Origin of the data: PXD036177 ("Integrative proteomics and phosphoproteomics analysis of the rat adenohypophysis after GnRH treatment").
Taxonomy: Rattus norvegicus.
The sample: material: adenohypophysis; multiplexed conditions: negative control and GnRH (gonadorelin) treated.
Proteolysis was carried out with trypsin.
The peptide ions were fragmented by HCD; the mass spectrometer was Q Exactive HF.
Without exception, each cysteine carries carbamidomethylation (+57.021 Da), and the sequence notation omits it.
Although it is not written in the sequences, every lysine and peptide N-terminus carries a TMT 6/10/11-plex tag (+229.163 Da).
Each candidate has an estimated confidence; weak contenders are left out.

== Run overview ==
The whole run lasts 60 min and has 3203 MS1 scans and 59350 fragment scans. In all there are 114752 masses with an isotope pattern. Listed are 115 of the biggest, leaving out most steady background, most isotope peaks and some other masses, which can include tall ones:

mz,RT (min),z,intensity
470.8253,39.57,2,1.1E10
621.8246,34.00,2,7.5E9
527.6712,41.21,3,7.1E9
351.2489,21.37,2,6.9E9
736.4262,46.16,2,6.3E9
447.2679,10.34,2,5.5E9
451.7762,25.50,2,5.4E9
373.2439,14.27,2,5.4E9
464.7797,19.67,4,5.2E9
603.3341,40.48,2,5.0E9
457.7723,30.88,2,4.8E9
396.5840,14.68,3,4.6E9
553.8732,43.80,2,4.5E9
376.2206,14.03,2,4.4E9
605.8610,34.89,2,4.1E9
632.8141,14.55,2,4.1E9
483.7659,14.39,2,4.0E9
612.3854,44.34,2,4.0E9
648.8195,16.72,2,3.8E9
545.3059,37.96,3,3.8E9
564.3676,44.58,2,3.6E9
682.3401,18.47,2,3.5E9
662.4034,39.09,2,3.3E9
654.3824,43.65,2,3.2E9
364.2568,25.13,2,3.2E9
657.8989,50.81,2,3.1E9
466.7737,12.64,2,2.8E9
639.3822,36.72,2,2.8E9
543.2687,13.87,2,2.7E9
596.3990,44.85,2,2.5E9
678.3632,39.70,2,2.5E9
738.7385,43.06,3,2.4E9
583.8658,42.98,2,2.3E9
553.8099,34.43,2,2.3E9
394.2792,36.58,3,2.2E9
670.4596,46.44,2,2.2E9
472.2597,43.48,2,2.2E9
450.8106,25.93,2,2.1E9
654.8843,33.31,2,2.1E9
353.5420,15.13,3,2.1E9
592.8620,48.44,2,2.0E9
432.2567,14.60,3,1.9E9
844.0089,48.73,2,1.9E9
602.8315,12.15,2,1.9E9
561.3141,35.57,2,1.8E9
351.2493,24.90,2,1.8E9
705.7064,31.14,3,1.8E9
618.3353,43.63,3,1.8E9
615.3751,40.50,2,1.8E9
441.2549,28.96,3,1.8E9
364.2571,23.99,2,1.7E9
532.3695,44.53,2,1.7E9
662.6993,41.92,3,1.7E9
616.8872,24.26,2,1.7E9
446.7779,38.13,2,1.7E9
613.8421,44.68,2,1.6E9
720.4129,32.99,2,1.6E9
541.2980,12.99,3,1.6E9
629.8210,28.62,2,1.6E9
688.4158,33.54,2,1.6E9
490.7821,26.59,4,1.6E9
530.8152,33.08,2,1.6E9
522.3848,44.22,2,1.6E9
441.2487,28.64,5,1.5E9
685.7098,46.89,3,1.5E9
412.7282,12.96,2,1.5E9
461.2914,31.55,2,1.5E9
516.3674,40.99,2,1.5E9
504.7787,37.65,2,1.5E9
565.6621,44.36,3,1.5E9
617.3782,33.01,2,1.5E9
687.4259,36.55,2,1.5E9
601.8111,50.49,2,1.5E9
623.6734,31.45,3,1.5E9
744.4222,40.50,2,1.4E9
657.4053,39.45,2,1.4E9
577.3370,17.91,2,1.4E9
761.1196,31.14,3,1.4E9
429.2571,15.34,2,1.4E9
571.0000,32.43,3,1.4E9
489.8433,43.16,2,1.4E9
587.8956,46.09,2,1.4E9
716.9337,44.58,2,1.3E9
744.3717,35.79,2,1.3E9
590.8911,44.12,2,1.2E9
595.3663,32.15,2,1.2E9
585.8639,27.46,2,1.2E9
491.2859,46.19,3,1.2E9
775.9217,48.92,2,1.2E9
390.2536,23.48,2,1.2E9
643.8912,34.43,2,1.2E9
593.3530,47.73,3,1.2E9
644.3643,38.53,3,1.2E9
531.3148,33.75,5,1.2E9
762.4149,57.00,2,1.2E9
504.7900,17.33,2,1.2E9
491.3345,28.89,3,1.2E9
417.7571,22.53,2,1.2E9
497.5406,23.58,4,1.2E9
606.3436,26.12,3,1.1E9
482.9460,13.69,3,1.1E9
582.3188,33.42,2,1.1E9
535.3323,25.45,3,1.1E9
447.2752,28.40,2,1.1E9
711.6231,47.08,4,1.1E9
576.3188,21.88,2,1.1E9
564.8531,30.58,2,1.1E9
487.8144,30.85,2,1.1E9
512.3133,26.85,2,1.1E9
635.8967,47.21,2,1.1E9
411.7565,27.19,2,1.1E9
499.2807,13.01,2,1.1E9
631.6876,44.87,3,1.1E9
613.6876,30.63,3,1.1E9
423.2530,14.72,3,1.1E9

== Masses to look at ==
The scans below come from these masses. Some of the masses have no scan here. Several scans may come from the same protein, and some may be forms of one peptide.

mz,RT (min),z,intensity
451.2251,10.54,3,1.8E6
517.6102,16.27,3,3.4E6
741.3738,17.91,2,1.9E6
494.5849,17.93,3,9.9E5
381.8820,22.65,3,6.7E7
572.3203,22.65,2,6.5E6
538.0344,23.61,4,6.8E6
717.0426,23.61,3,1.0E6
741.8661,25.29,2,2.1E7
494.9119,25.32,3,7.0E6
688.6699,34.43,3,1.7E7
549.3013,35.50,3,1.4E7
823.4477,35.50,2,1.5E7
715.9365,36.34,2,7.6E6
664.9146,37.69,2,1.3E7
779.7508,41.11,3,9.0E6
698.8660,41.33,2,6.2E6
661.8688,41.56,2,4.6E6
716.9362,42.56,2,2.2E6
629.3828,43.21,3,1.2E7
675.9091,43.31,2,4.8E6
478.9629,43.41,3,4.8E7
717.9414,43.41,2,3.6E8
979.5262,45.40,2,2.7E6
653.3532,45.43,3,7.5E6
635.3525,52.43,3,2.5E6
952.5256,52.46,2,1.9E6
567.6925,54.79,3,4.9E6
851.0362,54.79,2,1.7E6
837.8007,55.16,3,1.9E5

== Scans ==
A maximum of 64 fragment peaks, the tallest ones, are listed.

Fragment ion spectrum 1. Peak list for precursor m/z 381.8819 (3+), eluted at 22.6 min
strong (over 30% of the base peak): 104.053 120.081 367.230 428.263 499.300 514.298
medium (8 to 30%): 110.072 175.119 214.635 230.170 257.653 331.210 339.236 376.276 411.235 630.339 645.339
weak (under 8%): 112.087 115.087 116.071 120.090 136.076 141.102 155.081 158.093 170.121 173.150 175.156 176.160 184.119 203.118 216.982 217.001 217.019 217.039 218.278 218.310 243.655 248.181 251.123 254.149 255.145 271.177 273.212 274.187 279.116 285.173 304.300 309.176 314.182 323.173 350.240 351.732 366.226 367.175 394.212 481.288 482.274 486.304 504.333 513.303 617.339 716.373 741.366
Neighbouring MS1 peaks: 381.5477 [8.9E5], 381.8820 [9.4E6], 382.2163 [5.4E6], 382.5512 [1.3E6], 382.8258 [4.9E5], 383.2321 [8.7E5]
Sequences that fit:
* HFMAPGVR [99%]
Ions assigned:
m/z 175.119: y1
m/z 274.187: y2
m/z 331.210: y3
m/z 428.263: y4
m/z 214.635: y4(2+)
m/z 499.300: y5
m/z 630.339: y6
m/z 367.230: b1
m/z 184.119: b1(2+)
m/z 514.298: b2
m/z 257.653: b2(2+)
m/z 645.339: b3
m/z 323.173: b3(2+)
m/z 716.373: b4
m/z 158.093: y1-NH3
m/z 314.182: y3-NH3
m/z 411.235: y4-NH3
m/z 482.274: y5-NH3
m/z 339.236: a1
m/z 486.304: a2
m/z 617.339: a3
m/z 155.081: internal PG
m/z 251.123: internal FM-CO
m/z 254.149: internal PGV
m/z 279.116: internal FM
m/z 104.053: imm. M
m/z 110.072: imm. H
m/z 112.087: imm. R-NH3
m/z 120.081: imm. F
m/z 230.170: intact tag

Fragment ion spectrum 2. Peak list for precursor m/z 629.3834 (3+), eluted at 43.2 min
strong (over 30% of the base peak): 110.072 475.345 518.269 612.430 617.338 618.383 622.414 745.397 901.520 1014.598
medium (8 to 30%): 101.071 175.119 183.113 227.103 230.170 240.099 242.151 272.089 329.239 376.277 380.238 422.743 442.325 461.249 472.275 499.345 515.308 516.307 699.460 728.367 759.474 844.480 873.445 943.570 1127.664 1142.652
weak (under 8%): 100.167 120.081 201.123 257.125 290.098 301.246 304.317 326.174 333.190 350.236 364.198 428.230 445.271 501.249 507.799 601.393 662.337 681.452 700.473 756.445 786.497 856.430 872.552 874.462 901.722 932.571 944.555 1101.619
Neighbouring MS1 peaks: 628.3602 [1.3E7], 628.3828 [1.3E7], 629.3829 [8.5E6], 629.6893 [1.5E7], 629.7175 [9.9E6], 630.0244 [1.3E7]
Sequences that fit: unidentified
A peptide near this m/z would explain some peaks: VIGLSSDLQQVGGASAR (3+), giving y1 175.119, y3 333.190, b2 442.325, y5 461.249, b3 499.345, y6 518.269, b4 612.430, y7 617.338, b5 699.460, y8 745.397, b6 786.497, b7 901.520, b8 1014.598

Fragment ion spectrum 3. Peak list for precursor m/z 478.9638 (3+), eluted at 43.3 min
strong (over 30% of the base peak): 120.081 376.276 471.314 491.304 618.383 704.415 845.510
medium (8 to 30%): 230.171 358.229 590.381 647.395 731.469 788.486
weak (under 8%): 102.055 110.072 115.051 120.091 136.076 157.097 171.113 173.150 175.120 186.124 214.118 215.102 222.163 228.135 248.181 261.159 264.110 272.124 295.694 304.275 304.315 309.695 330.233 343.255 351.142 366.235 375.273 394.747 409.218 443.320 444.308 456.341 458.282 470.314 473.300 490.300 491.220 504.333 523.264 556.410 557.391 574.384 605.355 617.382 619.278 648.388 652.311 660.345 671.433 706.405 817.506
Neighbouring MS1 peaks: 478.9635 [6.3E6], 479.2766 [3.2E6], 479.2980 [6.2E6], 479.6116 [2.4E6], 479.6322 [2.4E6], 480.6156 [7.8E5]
Sequences that fit:
* QIFLGGVDK [99%]
Ions assigned:
m/z 376.276: y1
m/z 491.304: y2
m/z 647.395: y4
m/z 704.415: y5
m/z 817.506: y6
m/z 358.229: b1
m/z 471.314: b2
m/z 618.383: b3
m/z 731.469: b4
m/z 788.486: b5
m/z 845.510: b6
m/z 330.233: a1
m/z 443.320: a2
m/z 115.051: internal GG
m/z 157.097: internal GV
m/z 171.113: internal LG
m/z 214.118: internal GGV
m/z 215.102: internal VD
m/z 228.135: internal LGG
m/z 261.159: internal IF
m/z 272.124: internal GVD
m/z 120.081: imm. F
m/z 230.171: intact tag
Probably co-isolated: IITNLENAYR (3+), giving y1 175.120, y3 409.218, b2 456.341, y4 523.264, b3 557.391, y5 652.311, b4 671.433

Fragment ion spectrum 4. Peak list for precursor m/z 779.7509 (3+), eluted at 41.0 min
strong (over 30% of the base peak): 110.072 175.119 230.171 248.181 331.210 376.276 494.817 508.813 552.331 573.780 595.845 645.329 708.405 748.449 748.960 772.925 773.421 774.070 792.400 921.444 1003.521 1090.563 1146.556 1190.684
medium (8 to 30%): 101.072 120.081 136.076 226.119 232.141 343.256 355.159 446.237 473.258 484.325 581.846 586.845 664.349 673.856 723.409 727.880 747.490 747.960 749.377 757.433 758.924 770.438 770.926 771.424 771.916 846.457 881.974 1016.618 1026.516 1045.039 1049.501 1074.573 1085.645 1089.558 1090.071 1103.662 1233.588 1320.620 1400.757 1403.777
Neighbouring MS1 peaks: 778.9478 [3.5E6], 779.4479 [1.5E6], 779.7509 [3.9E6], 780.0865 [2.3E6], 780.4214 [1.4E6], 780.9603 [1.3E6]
Sequences that fit: unidentified

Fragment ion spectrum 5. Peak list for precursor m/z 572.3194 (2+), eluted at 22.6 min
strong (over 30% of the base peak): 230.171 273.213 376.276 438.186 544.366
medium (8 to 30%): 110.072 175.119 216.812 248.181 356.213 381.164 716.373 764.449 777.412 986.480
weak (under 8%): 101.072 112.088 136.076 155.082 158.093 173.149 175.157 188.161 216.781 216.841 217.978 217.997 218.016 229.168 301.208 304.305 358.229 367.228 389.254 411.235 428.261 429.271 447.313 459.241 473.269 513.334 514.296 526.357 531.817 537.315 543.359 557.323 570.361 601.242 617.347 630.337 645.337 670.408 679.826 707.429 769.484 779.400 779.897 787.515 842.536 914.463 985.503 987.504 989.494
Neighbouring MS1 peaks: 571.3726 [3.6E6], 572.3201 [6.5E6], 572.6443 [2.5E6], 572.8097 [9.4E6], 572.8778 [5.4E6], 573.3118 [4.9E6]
The same neutral mass as scan 1, at another charge and at about the same time. Recurring here: scan 1's b1, b2, b3, b4, y1, y4 and y6.
Sequences that fit:
* HFMAPGVR [90%]
Ions assigned:
m/z 175.119: y1
m/z 428.261: y4
m/z 630.337: y6
m/z 777.412: y7
m/z 367.228: b1
m/z 514.296: b2
m/z 645.337: b3
m/z 716.373: b4
m/z 158.093: y1-NH3
m/z 411.235: y4-NH3
m/z 617.347: a3
m/z 110.072: imm. H
m/z 112.088: imm. R-NH3
m/z 230.171: intact tag

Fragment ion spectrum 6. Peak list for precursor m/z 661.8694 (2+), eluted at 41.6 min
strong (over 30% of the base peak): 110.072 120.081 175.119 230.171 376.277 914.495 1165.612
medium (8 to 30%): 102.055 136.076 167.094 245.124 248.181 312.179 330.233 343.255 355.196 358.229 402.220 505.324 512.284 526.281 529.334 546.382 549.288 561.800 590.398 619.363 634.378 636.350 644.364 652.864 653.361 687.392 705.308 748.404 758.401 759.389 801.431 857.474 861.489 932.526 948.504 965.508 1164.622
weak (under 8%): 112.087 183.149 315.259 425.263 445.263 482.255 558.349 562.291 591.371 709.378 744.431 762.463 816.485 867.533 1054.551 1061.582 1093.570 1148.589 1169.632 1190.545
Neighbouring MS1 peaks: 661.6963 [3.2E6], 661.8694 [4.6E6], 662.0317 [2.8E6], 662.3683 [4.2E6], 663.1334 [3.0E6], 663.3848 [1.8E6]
Sequences that fit:
* QSLENFLSR [99%]
Ions assigned:
m/z 175.119: y1
m/z 636.350: y5
m/z 965.508: y8
m/z 358.229: b1
m/z 445.263: b2
m/z 558.349: b3
m/z 687.392: b4
m/z 801.431: b5
m/z 948.504: b6
m/z 1061.582: b7
m/z 245.124: y2-NH3
m/z 330.233: a1
m/z 652.864: prec-H2O(2+)
m/z 653.361: prec-NH3(2+)
m/z 102.055: imm. E
m/z 112.087: imm. R-NH3
m/z 120.081: imm. F
m/z 230.171: intact tag

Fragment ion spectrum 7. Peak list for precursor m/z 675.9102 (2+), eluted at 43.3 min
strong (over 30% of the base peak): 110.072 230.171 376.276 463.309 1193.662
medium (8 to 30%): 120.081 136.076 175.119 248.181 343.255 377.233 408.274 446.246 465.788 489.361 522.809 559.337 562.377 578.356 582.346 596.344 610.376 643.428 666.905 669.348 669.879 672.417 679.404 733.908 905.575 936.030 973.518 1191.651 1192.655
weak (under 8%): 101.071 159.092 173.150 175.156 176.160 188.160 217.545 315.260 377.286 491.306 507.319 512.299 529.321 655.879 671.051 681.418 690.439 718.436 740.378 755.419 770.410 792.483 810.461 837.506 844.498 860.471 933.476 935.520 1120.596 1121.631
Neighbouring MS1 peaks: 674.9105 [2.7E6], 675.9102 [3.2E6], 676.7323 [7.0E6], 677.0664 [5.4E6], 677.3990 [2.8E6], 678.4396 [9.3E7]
Sequences that fit:
* TDLITAMK [99%]
Ions assigned:
m/z 376.276: y1
m/z 507.319: y2
m/z 578.356: y3
m/z 679.404: y4
m/z 792.483: y5
m/z 905.575: y6
m/z 446.246: b2
m/z 559.337: b3
m/z 672.417: b4
m/z 844.498: b6
m/z 666.905: prec-H2O(2+)
m/z 230.171: intact tag
Probably co-isolated: FYEAFSK (2+), giving y2 463.309, y3 610.376, b3 669.348, y4 681.418, y5 810.461, y6 973.518

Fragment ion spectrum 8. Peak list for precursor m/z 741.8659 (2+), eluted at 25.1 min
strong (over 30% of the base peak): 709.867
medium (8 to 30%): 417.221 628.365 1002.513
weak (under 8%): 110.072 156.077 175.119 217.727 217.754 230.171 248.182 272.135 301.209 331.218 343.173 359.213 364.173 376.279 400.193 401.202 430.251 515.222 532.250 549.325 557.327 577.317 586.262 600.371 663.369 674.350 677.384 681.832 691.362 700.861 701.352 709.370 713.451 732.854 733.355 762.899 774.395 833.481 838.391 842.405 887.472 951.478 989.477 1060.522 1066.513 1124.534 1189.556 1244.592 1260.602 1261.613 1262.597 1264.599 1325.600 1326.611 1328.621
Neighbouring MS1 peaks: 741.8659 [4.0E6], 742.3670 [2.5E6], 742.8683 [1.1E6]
Sequences that fit:
* EAFNM[Oxidation]IDQNR [99%]
Ions assigned:
m/z 175.119: y1
m/z 417.221: y3
m/z 532.250: y4
m/z 1124.534: y9
m/z 359.213: b1
m/z 430.251: b2
m/z 577.317: b3
m/z 691.362: b4
m/z 838.391: b5
m/z 951.478: b6
m/z 1066.513: b7
m/z 272.135: y2-NH3
m/z 400.193: y3-NH3
m/z 515.222: y4-NH3
m/z 989.477: y8-CH4SO
m/z 1060.522: y9-CH4SO
m/z 774.395: b5-CH4SO
m/z 1002.513: b7-CH4SO
m/z 331.218: a1
m/z 549.325: a3
m/z 663.369: a4
m/z 709.867: prec-CH4SO(2+)
m/z 732.854: prec-H2O(2+)
m/z 733.355: prec-NH3(2+)
m/z 230.171: intact tag

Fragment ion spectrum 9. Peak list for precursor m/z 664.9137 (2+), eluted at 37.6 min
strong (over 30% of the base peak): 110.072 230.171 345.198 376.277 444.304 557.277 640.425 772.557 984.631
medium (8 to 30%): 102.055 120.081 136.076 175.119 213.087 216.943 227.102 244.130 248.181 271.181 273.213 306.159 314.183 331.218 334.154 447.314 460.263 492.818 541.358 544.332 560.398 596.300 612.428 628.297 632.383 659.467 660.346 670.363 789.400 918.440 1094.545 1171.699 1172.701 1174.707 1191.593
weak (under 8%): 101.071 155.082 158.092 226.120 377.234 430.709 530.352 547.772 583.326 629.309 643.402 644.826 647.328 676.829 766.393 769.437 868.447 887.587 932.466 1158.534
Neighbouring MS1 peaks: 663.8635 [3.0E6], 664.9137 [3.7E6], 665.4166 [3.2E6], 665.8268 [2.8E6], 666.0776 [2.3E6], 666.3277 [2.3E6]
Sequences that fit: not identified

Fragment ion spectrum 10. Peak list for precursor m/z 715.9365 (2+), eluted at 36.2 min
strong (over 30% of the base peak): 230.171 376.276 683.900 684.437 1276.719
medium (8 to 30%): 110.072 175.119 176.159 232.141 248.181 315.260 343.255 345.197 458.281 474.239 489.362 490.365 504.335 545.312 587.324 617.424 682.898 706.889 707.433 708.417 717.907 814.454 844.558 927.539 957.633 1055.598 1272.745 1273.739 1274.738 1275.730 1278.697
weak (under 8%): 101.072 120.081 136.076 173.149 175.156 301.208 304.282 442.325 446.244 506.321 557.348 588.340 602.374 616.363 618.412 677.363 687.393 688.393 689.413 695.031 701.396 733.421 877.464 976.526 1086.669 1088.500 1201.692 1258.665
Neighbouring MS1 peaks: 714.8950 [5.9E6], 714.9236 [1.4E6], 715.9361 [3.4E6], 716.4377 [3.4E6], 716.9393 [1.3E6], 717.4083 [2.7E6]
Sequences that fit:
* DELQVIQK [99%]
Ions assigned:
m/z 376.276: y1
m/z 504.335: y2
m/z 617.424: y3
m/z 957.633: y6
m/z 1086.669: y7
m/z 345.197: b1
m/z 474.239: b2
m/z 587.324: b3
m/z 814.454: b5
m/z 927.539: b6
m/z 1055.598: b7
m/z 446.244: a2
m/z 101.072: imm. Q
m/z 230.171: intact tag

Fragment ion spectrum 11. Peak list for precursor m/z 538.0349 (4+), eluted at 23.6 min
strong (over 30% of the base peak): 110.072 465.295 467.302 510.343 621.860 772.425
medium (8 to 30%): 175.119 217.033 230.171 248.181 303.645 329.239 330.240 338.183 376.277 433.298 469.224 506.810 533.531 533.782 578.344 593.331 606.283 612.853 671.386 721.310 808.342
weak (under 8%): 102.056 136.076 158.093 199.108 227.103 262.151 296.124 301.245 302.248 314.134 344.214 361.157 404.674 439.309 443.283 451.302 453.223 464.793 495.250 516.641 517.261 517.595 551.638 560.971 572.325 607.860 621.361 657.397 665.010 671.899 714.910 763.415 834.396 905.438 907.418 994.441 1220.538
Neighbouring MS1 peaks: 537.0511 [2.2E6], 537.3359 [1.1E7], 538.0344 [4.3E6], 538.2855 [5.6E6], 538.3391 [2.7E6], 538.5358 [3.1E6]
Sequences that fit:
* NVEKPESVSDHMYR [99%]
Ions assigned:
m/z 175.119: y1
m/z 338.183: y2
m/z 469.224: y3
m/z 606.283: y4
m/z 303.645: y4(2+)
m/z 721.310: y5
m/z 361.157: y5(2+)
m/z 808.342: y6
m/z 404.674: y6(2+)
m/z 907.418: y7
m/z 994.441: y8
m/z 1220.538: y10
m/z 344.214: b1
m/z 443.283: b2
m/z 572.325: b3
m/z 465.295: b4(2+)
m/z 578.344: b6(2+)
m/z 621.860: b7(2+)
m/z 714.910: b9(2+)
m/z 772.425: b10(2+)
m/z 560.971: b11(3+)
m/z 158.093: y1-NH3
m/z 612.853: b7-H2O(2+)
m/z 763.415: b10-H2O(2+)
m/z 533.531: prec-H2O(4+)
m/z 533.782: prec-NH3(4+)
m/z 199.108: internal PE-CO
m/z 227.103: internal PE
m/z 296.124: internal PES-H2O
m/z 314.134: internal PES
m/z 102.056: imm. E
m/z 110.072: imm. H
m/z 136.076: imm. Y
m/z 230.171: intact tag

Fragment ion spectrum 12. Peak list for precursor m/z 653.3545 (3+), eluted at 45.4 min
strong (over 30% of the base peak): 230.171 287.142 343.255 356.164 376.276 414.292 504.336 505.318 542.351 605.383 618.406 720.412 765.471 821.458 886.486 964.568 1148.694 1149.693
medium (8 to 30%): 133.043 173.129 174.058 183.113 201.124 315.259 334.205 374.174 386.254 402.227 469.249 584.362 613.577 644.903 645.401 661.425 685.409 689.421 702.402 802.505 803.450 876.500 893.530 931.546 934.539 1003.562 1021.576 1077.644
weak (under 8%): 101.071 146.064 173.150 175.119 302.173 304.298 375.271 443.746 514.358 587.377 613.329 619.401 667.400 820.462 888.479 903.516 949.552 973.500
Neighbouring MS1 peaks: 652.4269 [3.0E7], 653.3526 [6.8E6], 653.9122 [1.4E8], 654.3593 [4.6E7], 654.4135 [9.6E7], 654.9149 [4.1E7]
Sequences that fit:
* GVPTTCQVPCLEVLR [90%]
Ions assigned:
m/z 175.119: y1
m/z 886.486: y7
m/z 443.746: y7(2+)
m/z 584.362: b4
m/z 685.409: b5
m/z 973.500: b7
m/z 667.400: b5-H2O
m/z 101.071: imm. Q
m/z 133.043: imm. C(cam)
m/z 230.171: intact tag

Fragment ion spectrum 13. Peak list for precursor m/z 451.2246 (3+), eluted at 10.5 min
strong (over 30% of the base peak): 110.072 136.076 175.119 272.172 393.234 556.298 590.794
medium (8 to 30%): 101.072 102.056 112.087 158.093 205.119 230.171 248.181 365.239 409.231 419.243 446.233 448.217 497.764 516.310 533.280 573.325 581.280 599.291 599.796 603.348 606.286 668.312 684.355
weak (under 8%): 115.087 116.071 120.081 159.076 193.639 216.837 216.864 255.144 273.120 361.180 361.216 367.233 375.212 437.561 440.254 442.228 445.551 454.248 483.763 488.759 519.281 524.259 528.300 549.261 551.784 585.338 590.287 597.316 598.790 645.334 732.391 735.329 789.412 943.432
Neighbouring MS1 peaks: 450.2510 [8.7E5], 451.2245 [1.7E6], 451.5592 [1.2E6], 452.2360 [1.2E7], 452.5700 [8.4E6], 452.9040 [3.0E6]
Sequences that fit:
* YYQSGDHPR [99%]
Ions assigned:
m/z 175.119: y1
m/z 272.172: y2
m/z 409.231: y3
m/z 205.119: y3(2+)
m/z 524.259: y4
m/z 581.280: y5
m/z 668.312: y6
m/z 393.234: b1
m/z 556.298: b2
m/z 684.355: b3
m/z 943.432: b6
m/z 158.093: y1-NH3
m/z 255.144: y2-NH3
m/z 365.239: a1
m/z 528.300: a2
m/z 445.551: prec-NH3(3+)
m/z 273.120: internal QSG
m/z 101.072: imm. Q
m/z 110.072: imm. H
m/z 112.087: imm. R-NH3
m/z 136.076: imm. Y
m/z 230.171: intact tag

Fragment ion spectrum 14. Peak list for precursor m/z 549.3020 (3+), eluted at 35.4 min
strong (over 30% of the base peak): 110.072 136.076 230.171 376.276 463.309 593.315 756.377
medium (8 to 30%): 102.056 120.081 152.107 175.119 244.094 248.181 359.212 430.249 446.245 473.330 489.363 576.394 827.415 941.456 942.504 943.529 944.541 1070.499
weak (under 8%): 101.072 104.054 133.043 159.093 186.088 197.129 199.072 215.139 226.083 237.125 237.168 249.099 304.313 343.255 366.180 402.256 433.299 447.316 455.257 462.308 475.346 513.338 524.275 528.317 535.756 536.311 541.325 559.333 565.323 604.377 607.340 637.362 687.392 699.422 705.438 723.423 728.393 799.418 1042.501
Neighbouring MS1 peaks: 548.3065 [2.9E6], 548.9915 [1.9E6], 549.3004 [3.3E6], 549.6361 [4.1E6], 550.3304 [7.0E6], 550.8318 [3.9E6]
Sequences that fit:
* SEFYANEISK [99%]
Ions assigned:
m/z 376.276: y1
m/z 463.309: y2
m/z 576.394: y3
m/z 705.438: y4
m/z 446.245: b2
m/z 593.315: b3
m/z 756.377: b4
m/z 827.415: b5
m/z 941.456: b6
m/z 1070.499: b7
m/z 565.323: a3
m/z 799.418: a5
m/z 1042.501: a7
m/z 186.088: internal AN
m/z 226.083: internal NE-H2O
m/z 244.094: internal NE
m/z 102.056: imm. E
m/z 120.081: imm. F
m/z 136.076: imm. Y
m/z 230.171: intact tag

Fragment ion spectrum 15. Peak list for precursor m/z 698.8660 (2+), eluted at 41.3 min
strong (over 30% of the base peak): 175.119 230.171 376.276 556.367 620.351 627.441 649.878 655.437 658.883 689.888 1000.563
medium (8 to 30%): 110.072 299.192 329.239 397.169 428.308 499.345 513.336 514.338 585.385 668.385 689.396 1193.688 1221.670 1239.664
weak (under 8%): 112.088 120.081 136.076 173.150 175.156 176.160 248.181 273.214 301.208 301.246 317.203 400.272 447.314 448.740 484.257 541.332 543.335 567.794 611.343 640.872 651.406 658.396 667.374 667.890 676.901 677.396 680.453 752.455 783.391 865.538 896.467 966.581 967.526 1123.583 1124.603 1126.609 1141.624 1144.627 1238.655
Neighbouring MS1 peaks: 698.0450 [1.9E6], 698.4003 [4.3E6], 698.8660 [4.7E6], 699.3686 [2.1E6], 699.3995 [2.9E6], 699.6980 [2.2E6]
Sequences that fit: no reliable match

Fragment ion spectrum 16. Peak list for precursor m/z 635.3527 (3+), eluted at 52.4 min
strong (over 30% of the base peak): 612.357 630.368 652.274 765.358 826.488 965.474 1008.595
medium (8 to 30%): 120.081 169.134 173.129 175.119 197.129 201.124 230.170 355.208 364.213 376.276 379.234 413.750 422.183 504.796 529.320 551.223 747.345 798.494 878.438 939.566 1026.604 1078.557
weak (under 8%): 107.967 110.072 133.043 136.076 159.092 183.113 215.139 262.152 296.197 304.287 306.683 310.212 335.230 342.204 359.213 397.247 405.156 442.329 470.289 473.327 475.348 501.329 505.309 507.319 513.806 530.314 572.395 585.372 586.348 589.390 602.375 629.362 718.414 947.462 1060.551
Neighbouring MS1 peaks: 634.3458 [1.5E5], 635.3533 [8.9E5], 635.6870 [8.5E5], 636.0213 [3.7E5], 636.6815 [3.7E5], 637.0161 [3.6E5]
Sequences that fit:
* EGLTPVLSLLTECSR [99%]
Ions assigned:
m/z 175.119: y1
m/z 262.152: y2
m/z 422.183: y3
m/z 551.223: y4
m/z 652.274: y5
m/z 765.358: y6
m/z 878.438: y7
m/z 965.474: y8
m/z 1078.557: y9
m/z 359.213: b1
m/z 529.320: b3
m/z 630.368: b4
m/z 826.488: b6
m/z 939.566: b7
m/z 1026.604: b8
m/z 405.156: y3-NH3
m/z 747.345: y6-H2O
m/z 947.462: y8-H2O
m/z 1060.551: y9-H2O
m/z 612.357: b4-H2O
m/z 1008.595: b8-H2O
m/z 501.329: a3
m/z 602.375: a4
m/z 798.494: a6
m/z 169.134: internal PV-CO
m/z 173.129: internal LS-CO
m/z 183.113: internal LS-H2O
m/z 197.129: internal PV
m/z 201.124: internal LS
m/z 215.139: internal LT
m/z 310.212: internal PVL
m/z 397.247: internal PVLS
m/z 133.043: imm. C(cam)
m/z 230.170: intact tag

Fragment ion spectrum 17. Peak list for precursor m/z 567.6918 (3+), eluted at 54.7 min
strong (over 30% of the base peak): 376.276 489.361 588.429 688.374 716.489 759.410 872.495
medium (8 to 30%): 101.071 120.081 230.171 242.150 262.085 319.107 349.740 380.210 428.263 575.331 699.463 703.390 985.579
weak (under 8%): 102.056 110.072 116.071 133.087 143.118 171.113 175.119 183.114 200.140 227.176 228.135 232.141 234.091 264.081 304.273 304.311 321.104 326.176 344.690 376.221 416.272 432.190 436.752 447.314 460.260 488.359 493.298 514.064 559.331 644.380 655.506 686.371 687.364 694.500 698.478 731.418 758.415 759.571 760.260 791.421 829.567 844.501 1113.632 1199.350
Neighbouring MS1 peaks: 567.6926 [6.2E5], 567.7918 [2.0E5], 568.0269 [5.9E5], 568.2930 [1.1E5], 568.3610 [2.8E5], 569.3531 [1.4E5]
Sequences that fit:
* ETVEALLQVLK [99%]
Ions assigned:
m/z 376.276: y1
m/z 489.361: y2
m/z 588.429: y3
m/z 716.489: y4
m/z 829.567: y5
m/z 460.260: b2
m/z 559.331: b3
m/z 688.374: b4
m/z 759.410: b5
m/z 872.495: b6
m/z 985.579: b7
m/z 1113.632: b8
m/z 698.478: y4-H2O
m/z 699.463: y4-NH3
m/z 731.418: a5
m/z 844.501: a6
m/z 200.140: internal QV-CO
m/z 227.176: internal LL
m/z 228.135: internal QV
m/z 242.150: internal LQ
m/z 101.071: imm. Q
m/z 102.056: imm. E
m/z 230.171: intact tag

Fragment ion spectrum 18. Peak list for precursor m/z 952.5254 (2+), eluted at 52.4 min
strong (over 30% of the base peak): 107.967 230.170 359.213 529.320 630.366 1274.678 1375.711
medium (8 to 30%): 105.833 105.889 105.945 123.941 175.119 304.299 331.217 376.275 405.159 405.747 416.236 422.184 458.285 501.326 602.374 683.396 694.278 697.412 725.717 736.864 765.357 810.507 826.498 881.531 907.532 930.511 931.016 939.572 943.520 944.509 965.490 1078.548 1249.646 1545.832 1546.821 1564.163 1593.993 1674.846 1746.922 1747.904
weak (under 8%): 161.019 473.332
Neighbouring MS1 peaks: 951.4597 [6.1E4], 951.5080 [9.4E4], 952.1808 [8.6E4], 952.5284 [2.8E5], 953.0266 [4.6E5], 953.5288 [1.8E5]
The same neutral mass as scan 16, at another charge and at about the same time. The peaks in common include that scan's b3, b4, b6, b7, y1, y3, y6 and y9.
Sequences that fit:
* EGLTPVLSLLTECSR [99%]
Ions assigned:
m/z 175.119: y1
m/z 422.184: y3
m/z 765.357: y6
m/z 1078.548: y9
m/z 1274.678: y11
m/z 1375.711: y12
m/z 1545.832: y14
m/z 359.213: b1
m/z 416.236: b2
m/z 529.320: b3
m/z 630.366: b4
m/z 826.498: b6
m/z 939.572: b7
m/z 405.159: y3-NH3
m/z 331.217: a1
m/z 501.326: a3
m/z 602.374: a4
m/z 943.520: prec-H2O(2+)
m/z 230.170: intact tag

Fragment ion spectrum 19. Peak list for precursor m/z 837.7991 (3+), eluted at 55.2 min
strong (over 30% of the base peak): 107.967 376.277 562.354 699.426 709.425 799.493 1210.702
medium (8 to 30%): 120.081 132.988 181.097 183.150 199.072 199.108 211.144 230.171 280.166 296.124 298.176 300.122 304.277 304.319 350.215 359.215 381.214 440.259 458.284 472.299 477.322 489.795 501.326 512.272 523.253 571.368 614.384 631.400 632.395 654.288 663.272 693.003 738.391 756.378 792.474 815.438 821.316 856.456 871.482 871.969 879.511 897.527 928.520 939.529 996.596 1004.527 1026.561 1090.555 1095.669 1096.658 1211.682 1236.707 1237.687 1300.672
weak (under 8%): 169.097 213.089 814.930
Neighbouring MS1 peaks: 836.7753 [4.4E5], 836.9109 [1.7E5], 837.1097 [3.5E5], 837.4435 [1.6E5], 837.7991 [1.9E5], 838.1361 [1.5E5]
Sequences that fit:
* EIVQPTVVDPISFM[Oxidation]FWK isolated at M+1 [99%]
Ions assigned:
m/z 376.277: y1
m/z 562.354: y2
m/z 709.425: y3
m/z 856.456: y4
m/z 1090.555: y6
m/z 359.215: b1
m/z 472.299: b2
m/z 571.368: b3
m/z 699.426: b4
m/z 897.527: b6
m/z 996.596: b7
m/z 1095.669: b8
m/z 1210.702: b9
m/z 939.529: y5-CH4SO
m/z 1026.561: y6-CH4SO
m/z 1236.707: y8-CH4SO
m/z 879.511: b6-H2O
m/z 280.166: internal PTV-H2O
m/z 298.176: internal PTV
m/z 512.272: internal PTVVD
m/z 120.081: imm. F
m/z 230.171: intact tag

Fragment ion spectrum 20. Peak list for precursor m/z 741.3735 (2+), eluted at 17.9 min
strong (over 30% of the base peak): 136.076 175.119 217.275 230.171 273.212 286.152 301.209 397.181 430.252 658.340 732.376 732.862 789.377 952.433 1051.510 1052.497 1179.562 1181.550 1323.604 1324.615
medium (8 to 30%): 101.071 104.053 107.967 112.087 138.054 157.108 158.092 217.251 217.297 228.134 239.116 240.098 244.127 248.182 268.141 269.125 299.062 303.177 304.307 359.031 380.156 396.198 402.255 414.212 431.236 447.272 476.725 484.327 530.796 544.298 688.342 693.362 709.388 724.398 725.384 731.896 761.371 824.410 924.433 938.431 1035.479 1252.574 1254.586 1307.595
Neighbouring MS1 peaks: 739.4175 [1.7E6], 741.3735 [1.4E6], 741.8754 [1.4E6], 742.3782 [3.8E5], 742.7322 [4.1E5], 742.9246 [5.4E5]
Sequences that fit:
* AENNMYVQQR [99%]
Ions assigned:
m/z 175.119: y1
m/z 303.177: y2
m/z 431.236: y3
m/z 693.362: y5
m/z 824.410: y6
m/z 1052.497: y8
m/z 1181.550: y9
m/z 301.209: b1
m/z 430.252: b2
m/z 544.298: b3
m/z 658.340: b4
m/z 789.377: b5
m/z 952.433: b6
m/z 1051.510: b7
m/z 1179.562: b8
m/z 157.108: y1-H2O
m/z 158.092: y1-NH3
m/z 286.152: y2-NH3
m/z 414.212: y3-NH3
m/z 1035.479: y8-NH3
m/z 273.212: a1
m/z 402.255: a2
m/z 732.376: prec-H2O(2+)
m/z 732.862: prec-NH3(2+)
m/z 228.134: internal VQ
m/z 101.071: imm. Q
m/z 104.053: imm. M
m/z 112.087: imm. R-NH3
m/z 136.076: imm. Y
m/z 230.171: intact tag

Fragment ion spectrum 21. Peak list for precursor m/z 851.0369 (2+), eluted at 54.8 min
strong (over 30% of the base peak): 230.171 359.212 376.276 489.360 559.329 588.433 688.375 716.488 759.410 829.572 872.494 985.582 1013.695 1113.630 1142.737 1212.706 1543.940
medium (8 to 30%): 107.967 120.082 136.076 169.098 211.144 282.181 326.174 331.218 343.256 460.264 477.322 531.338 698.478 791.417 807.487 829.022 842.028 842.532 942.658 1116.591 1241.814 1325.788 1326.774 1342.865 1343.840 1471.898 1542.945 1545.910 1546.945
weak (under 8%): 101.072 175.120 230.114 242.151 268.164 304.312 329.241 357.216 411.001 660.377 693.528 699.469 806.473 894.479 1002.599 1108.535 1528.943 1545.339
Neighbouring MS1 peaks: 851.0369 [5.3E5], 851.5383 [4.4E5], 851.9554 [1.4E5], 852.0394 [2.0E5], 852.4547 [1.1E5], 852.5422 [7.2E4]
The same neutral mass as scan 17, at another charge and at about the same time. The peaks in common include scan 17's b6, b7, b8, y1, y2, y3, y4 and y5.
Sequences that fit:
* ETVEALLQVLK [99%]
Ions assigned:
m/z 376.276: y1
m/z 489.360: y2
m/z 588.433: y3
m/z 716.488: y4
m/z 829.572: y5
m/z 942.658: y6
m/z 1013.695: y7
m/z 1142.737: y8
m/z 1241.814: y9
m/z 1342.865: y10
m/z 359.212: b1
m/z 460.264: b2
m/z 559.329: b3
m/z 688.375: b4
m/z 759.410: b5
m/z 872.494: b6
m/z 985.582: b7
m/z 1113.630: b8
m/z 1212.706: b9
m/z 1325.788: b10
m/z 698.478: y4-H2O
m/z 699.469: y4-NH3
m/z 331.218: a1
m/z 531.338: a3
m/z 660.377: a4
m/z 842.028: prec-H2O(2+)
m/z 242.151: internal LQ
m/z 101.072: imm. Q
m/z 230.171: intact tag
m/z 842.532: prec-H2O(2+) iso1

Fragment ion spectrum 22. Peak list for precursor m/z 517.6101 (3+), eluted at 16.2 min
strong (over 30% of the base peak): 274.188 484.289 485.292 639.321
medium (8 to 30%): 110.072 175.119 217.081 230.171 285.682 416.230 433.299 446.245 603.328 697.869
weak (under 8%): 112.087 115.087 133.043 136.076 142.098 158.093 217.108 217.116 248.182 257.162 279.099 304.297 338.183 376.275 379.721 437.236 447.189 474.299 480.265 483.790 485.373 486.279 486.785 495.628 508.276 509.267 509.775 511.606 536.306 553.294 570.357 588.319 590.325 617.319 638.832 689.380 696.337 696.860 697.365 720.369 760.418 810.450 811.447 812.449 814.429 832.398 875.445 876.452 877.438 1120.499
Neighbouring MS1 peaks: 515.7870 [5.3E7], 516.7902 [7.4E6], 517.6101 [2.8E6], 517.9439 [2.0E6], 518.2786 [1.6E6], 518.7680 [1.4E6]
Sequences that fit:
* TDAASRPYADVR [99%]
Ions assigned:
m/z 175.119: y1
m/z 274.188: y2
m/z 720.369: y6
m/z 553.294: y10(2+)
m/z 446.245: b2
m/z 588.319: b4
m/z 416.230: b6(2+)
m/z 639.321: b10(2+)
m/z 158.093: y1-NH3
m/z 257.162: y2-NH3
m/z 814.429: b6-NH3
m/z 511.606: prec-H2O(3+)
m/z 447.189: internal PYAD
m/z 112.087: imm. R-NH3
m/z 136.076: imm. Y
m/z 230.171: intact tag

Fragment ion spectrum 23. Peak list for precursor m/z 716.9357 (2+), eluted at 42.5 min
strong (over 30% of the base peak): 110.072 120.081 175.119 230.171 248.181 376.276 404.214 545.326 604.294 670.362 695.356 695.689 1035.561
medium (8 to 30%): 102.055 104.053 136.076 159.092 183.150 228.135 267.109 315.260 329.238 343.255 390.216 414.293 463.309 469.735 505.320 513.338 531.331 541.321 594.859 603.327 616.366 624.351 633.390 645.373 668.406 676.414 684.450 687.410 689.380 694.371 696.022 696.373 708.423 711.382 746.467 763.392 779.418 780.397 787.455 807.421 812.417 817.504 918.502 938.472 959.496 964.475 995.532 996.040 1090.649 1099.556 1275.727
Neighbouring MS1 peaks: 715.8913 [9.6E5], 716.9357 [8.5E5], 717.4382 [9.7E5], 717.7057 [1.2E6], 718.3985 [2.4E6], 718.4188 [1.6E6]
Sequences that fit:
* LAMAALQEK [99%]
Ions assigned:
m/z 376.276: y1
m/z 505.320: y2
m/z 633.390: y3
m/z 746.467: y4
m/z 817.504: y5
m/z 343.255: b1
m/z 414.293: b2
m/z 545.326: b3
m/z 616.366: b4
m/z 687.410: b5
m/z 315.260: a1
m/z 708.423: prec-NH3(2+)
m/z 102.055: imm. E
m/z 104.053: imm. M
m/z 230.171: intact tag

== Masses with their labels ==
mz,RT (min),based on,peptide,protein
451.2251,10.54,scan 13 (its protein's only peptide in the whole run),YYQSGDHPR,Lats1 (rests on one peptide)
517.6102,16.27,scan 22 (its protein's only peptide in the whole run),TDAASRPYADVR,Nktr (rests on one peptide)
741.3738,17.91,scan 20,AENNMYVQQR,Ccdc80
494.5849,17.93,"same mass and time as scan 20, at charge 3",AENNMYVQQR,Ccdc80
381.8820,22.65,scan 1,HFMAPGVR,Acot1 (or a close relative)
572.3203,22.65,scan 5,HFMAPGVR,Acot1 (or a close relative)
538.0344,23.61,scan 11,NVEKPESVSDHMYR,Hddc2
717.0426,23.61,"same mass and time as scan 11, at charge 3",NVEKPESVSDHMYR,Hddc2
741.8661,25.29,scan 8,EAFNM[Oxidation]IDQNR,Rlc-a (or a close relative)
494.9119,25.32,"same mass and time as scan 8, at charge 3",EAFNM[Oxidation]IDQNR,Rlc-a (or a close relative)
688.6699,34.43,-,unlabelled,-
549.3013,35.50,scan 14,SEFYANEISK,Acot1
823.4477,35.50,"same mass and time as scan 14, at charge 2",SEFYANEISK,Acot1
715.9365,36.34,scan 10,DELQVIQK,Triobp
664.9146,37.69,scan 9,unlabelled,-
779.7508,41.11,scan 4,unlabelled,-
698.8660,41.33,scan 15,unlabelled,-
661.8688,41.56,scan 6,QSLENFLSR,Ccdc80
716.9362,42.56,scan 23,LAMAALQEK,Triobp
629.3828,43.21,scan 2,unlabelled,-
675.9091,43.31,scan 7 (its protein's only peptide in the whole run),TDLITAMK,Jade1 (rests on one peptide)
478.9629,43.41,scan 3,QIFLGGVDK,Slc25a5
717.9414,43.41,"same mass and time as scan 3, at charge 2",QIFLGGVDK,Slc25a5
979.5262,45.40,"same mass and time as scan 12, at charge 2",GVPTTCQVPCLEVLR,Ric8b
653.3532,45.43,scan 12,GVPTTCQVPCLEVLR,Ric8b
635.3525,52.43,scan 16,EGLTPVLSLLTECSR,Ric8b
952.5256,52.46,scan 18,EGLTPVLSLLTECSR,Ric8b
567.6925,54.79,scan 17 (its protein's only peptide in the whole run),ETVEALLQVLK,Mthfr (rests on one peptide)
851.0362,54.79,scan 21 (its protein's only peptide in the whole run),ETVEALLQVLK,Mthfr (rests on one peptide)
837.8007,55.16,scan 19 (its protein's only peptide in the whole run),EIVQPTVVDPISFM[Oxidation]FWK isolated at M+1,Mthfr (rests on one peptide)

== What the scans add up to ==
- Scans 1, 5 and 14: 2 peptides of Acyl-coenzyme A thioesterase 1 (Acot1, O88267). These scans cover residues 128-135 and 329-338 of its 419 residues. 1 of the peptides could also come from a close relative.
- Scans 6 and 20: 2 peptides of Coiled-coil domain-containing protein 80 (Ccdc80, Q6QD51). These scans cover residues 632-641 and 765-773 of its 949 residues.
- Scans 10 and 23: 2 peptides of TRIO and F-actin binding protein (Triobp, A0ABK0LC42). These scans cover residues 1956-1963 and 1998-2006 of its 2015 residues.
- Scans 12, 16 and 18: 2 peptides of Chaperone Ric-8B (Ric8b, Q80ZG0). These scans cover residues 57-71 and 361-375 of its 520 residues.
- Scans 17, 19 and 21: 2 peptides of Methylenetetrahydrofolate reductase (Mthfr, A6IU41). These scans cover residues 560-570 and 608-624 of its 695 residues.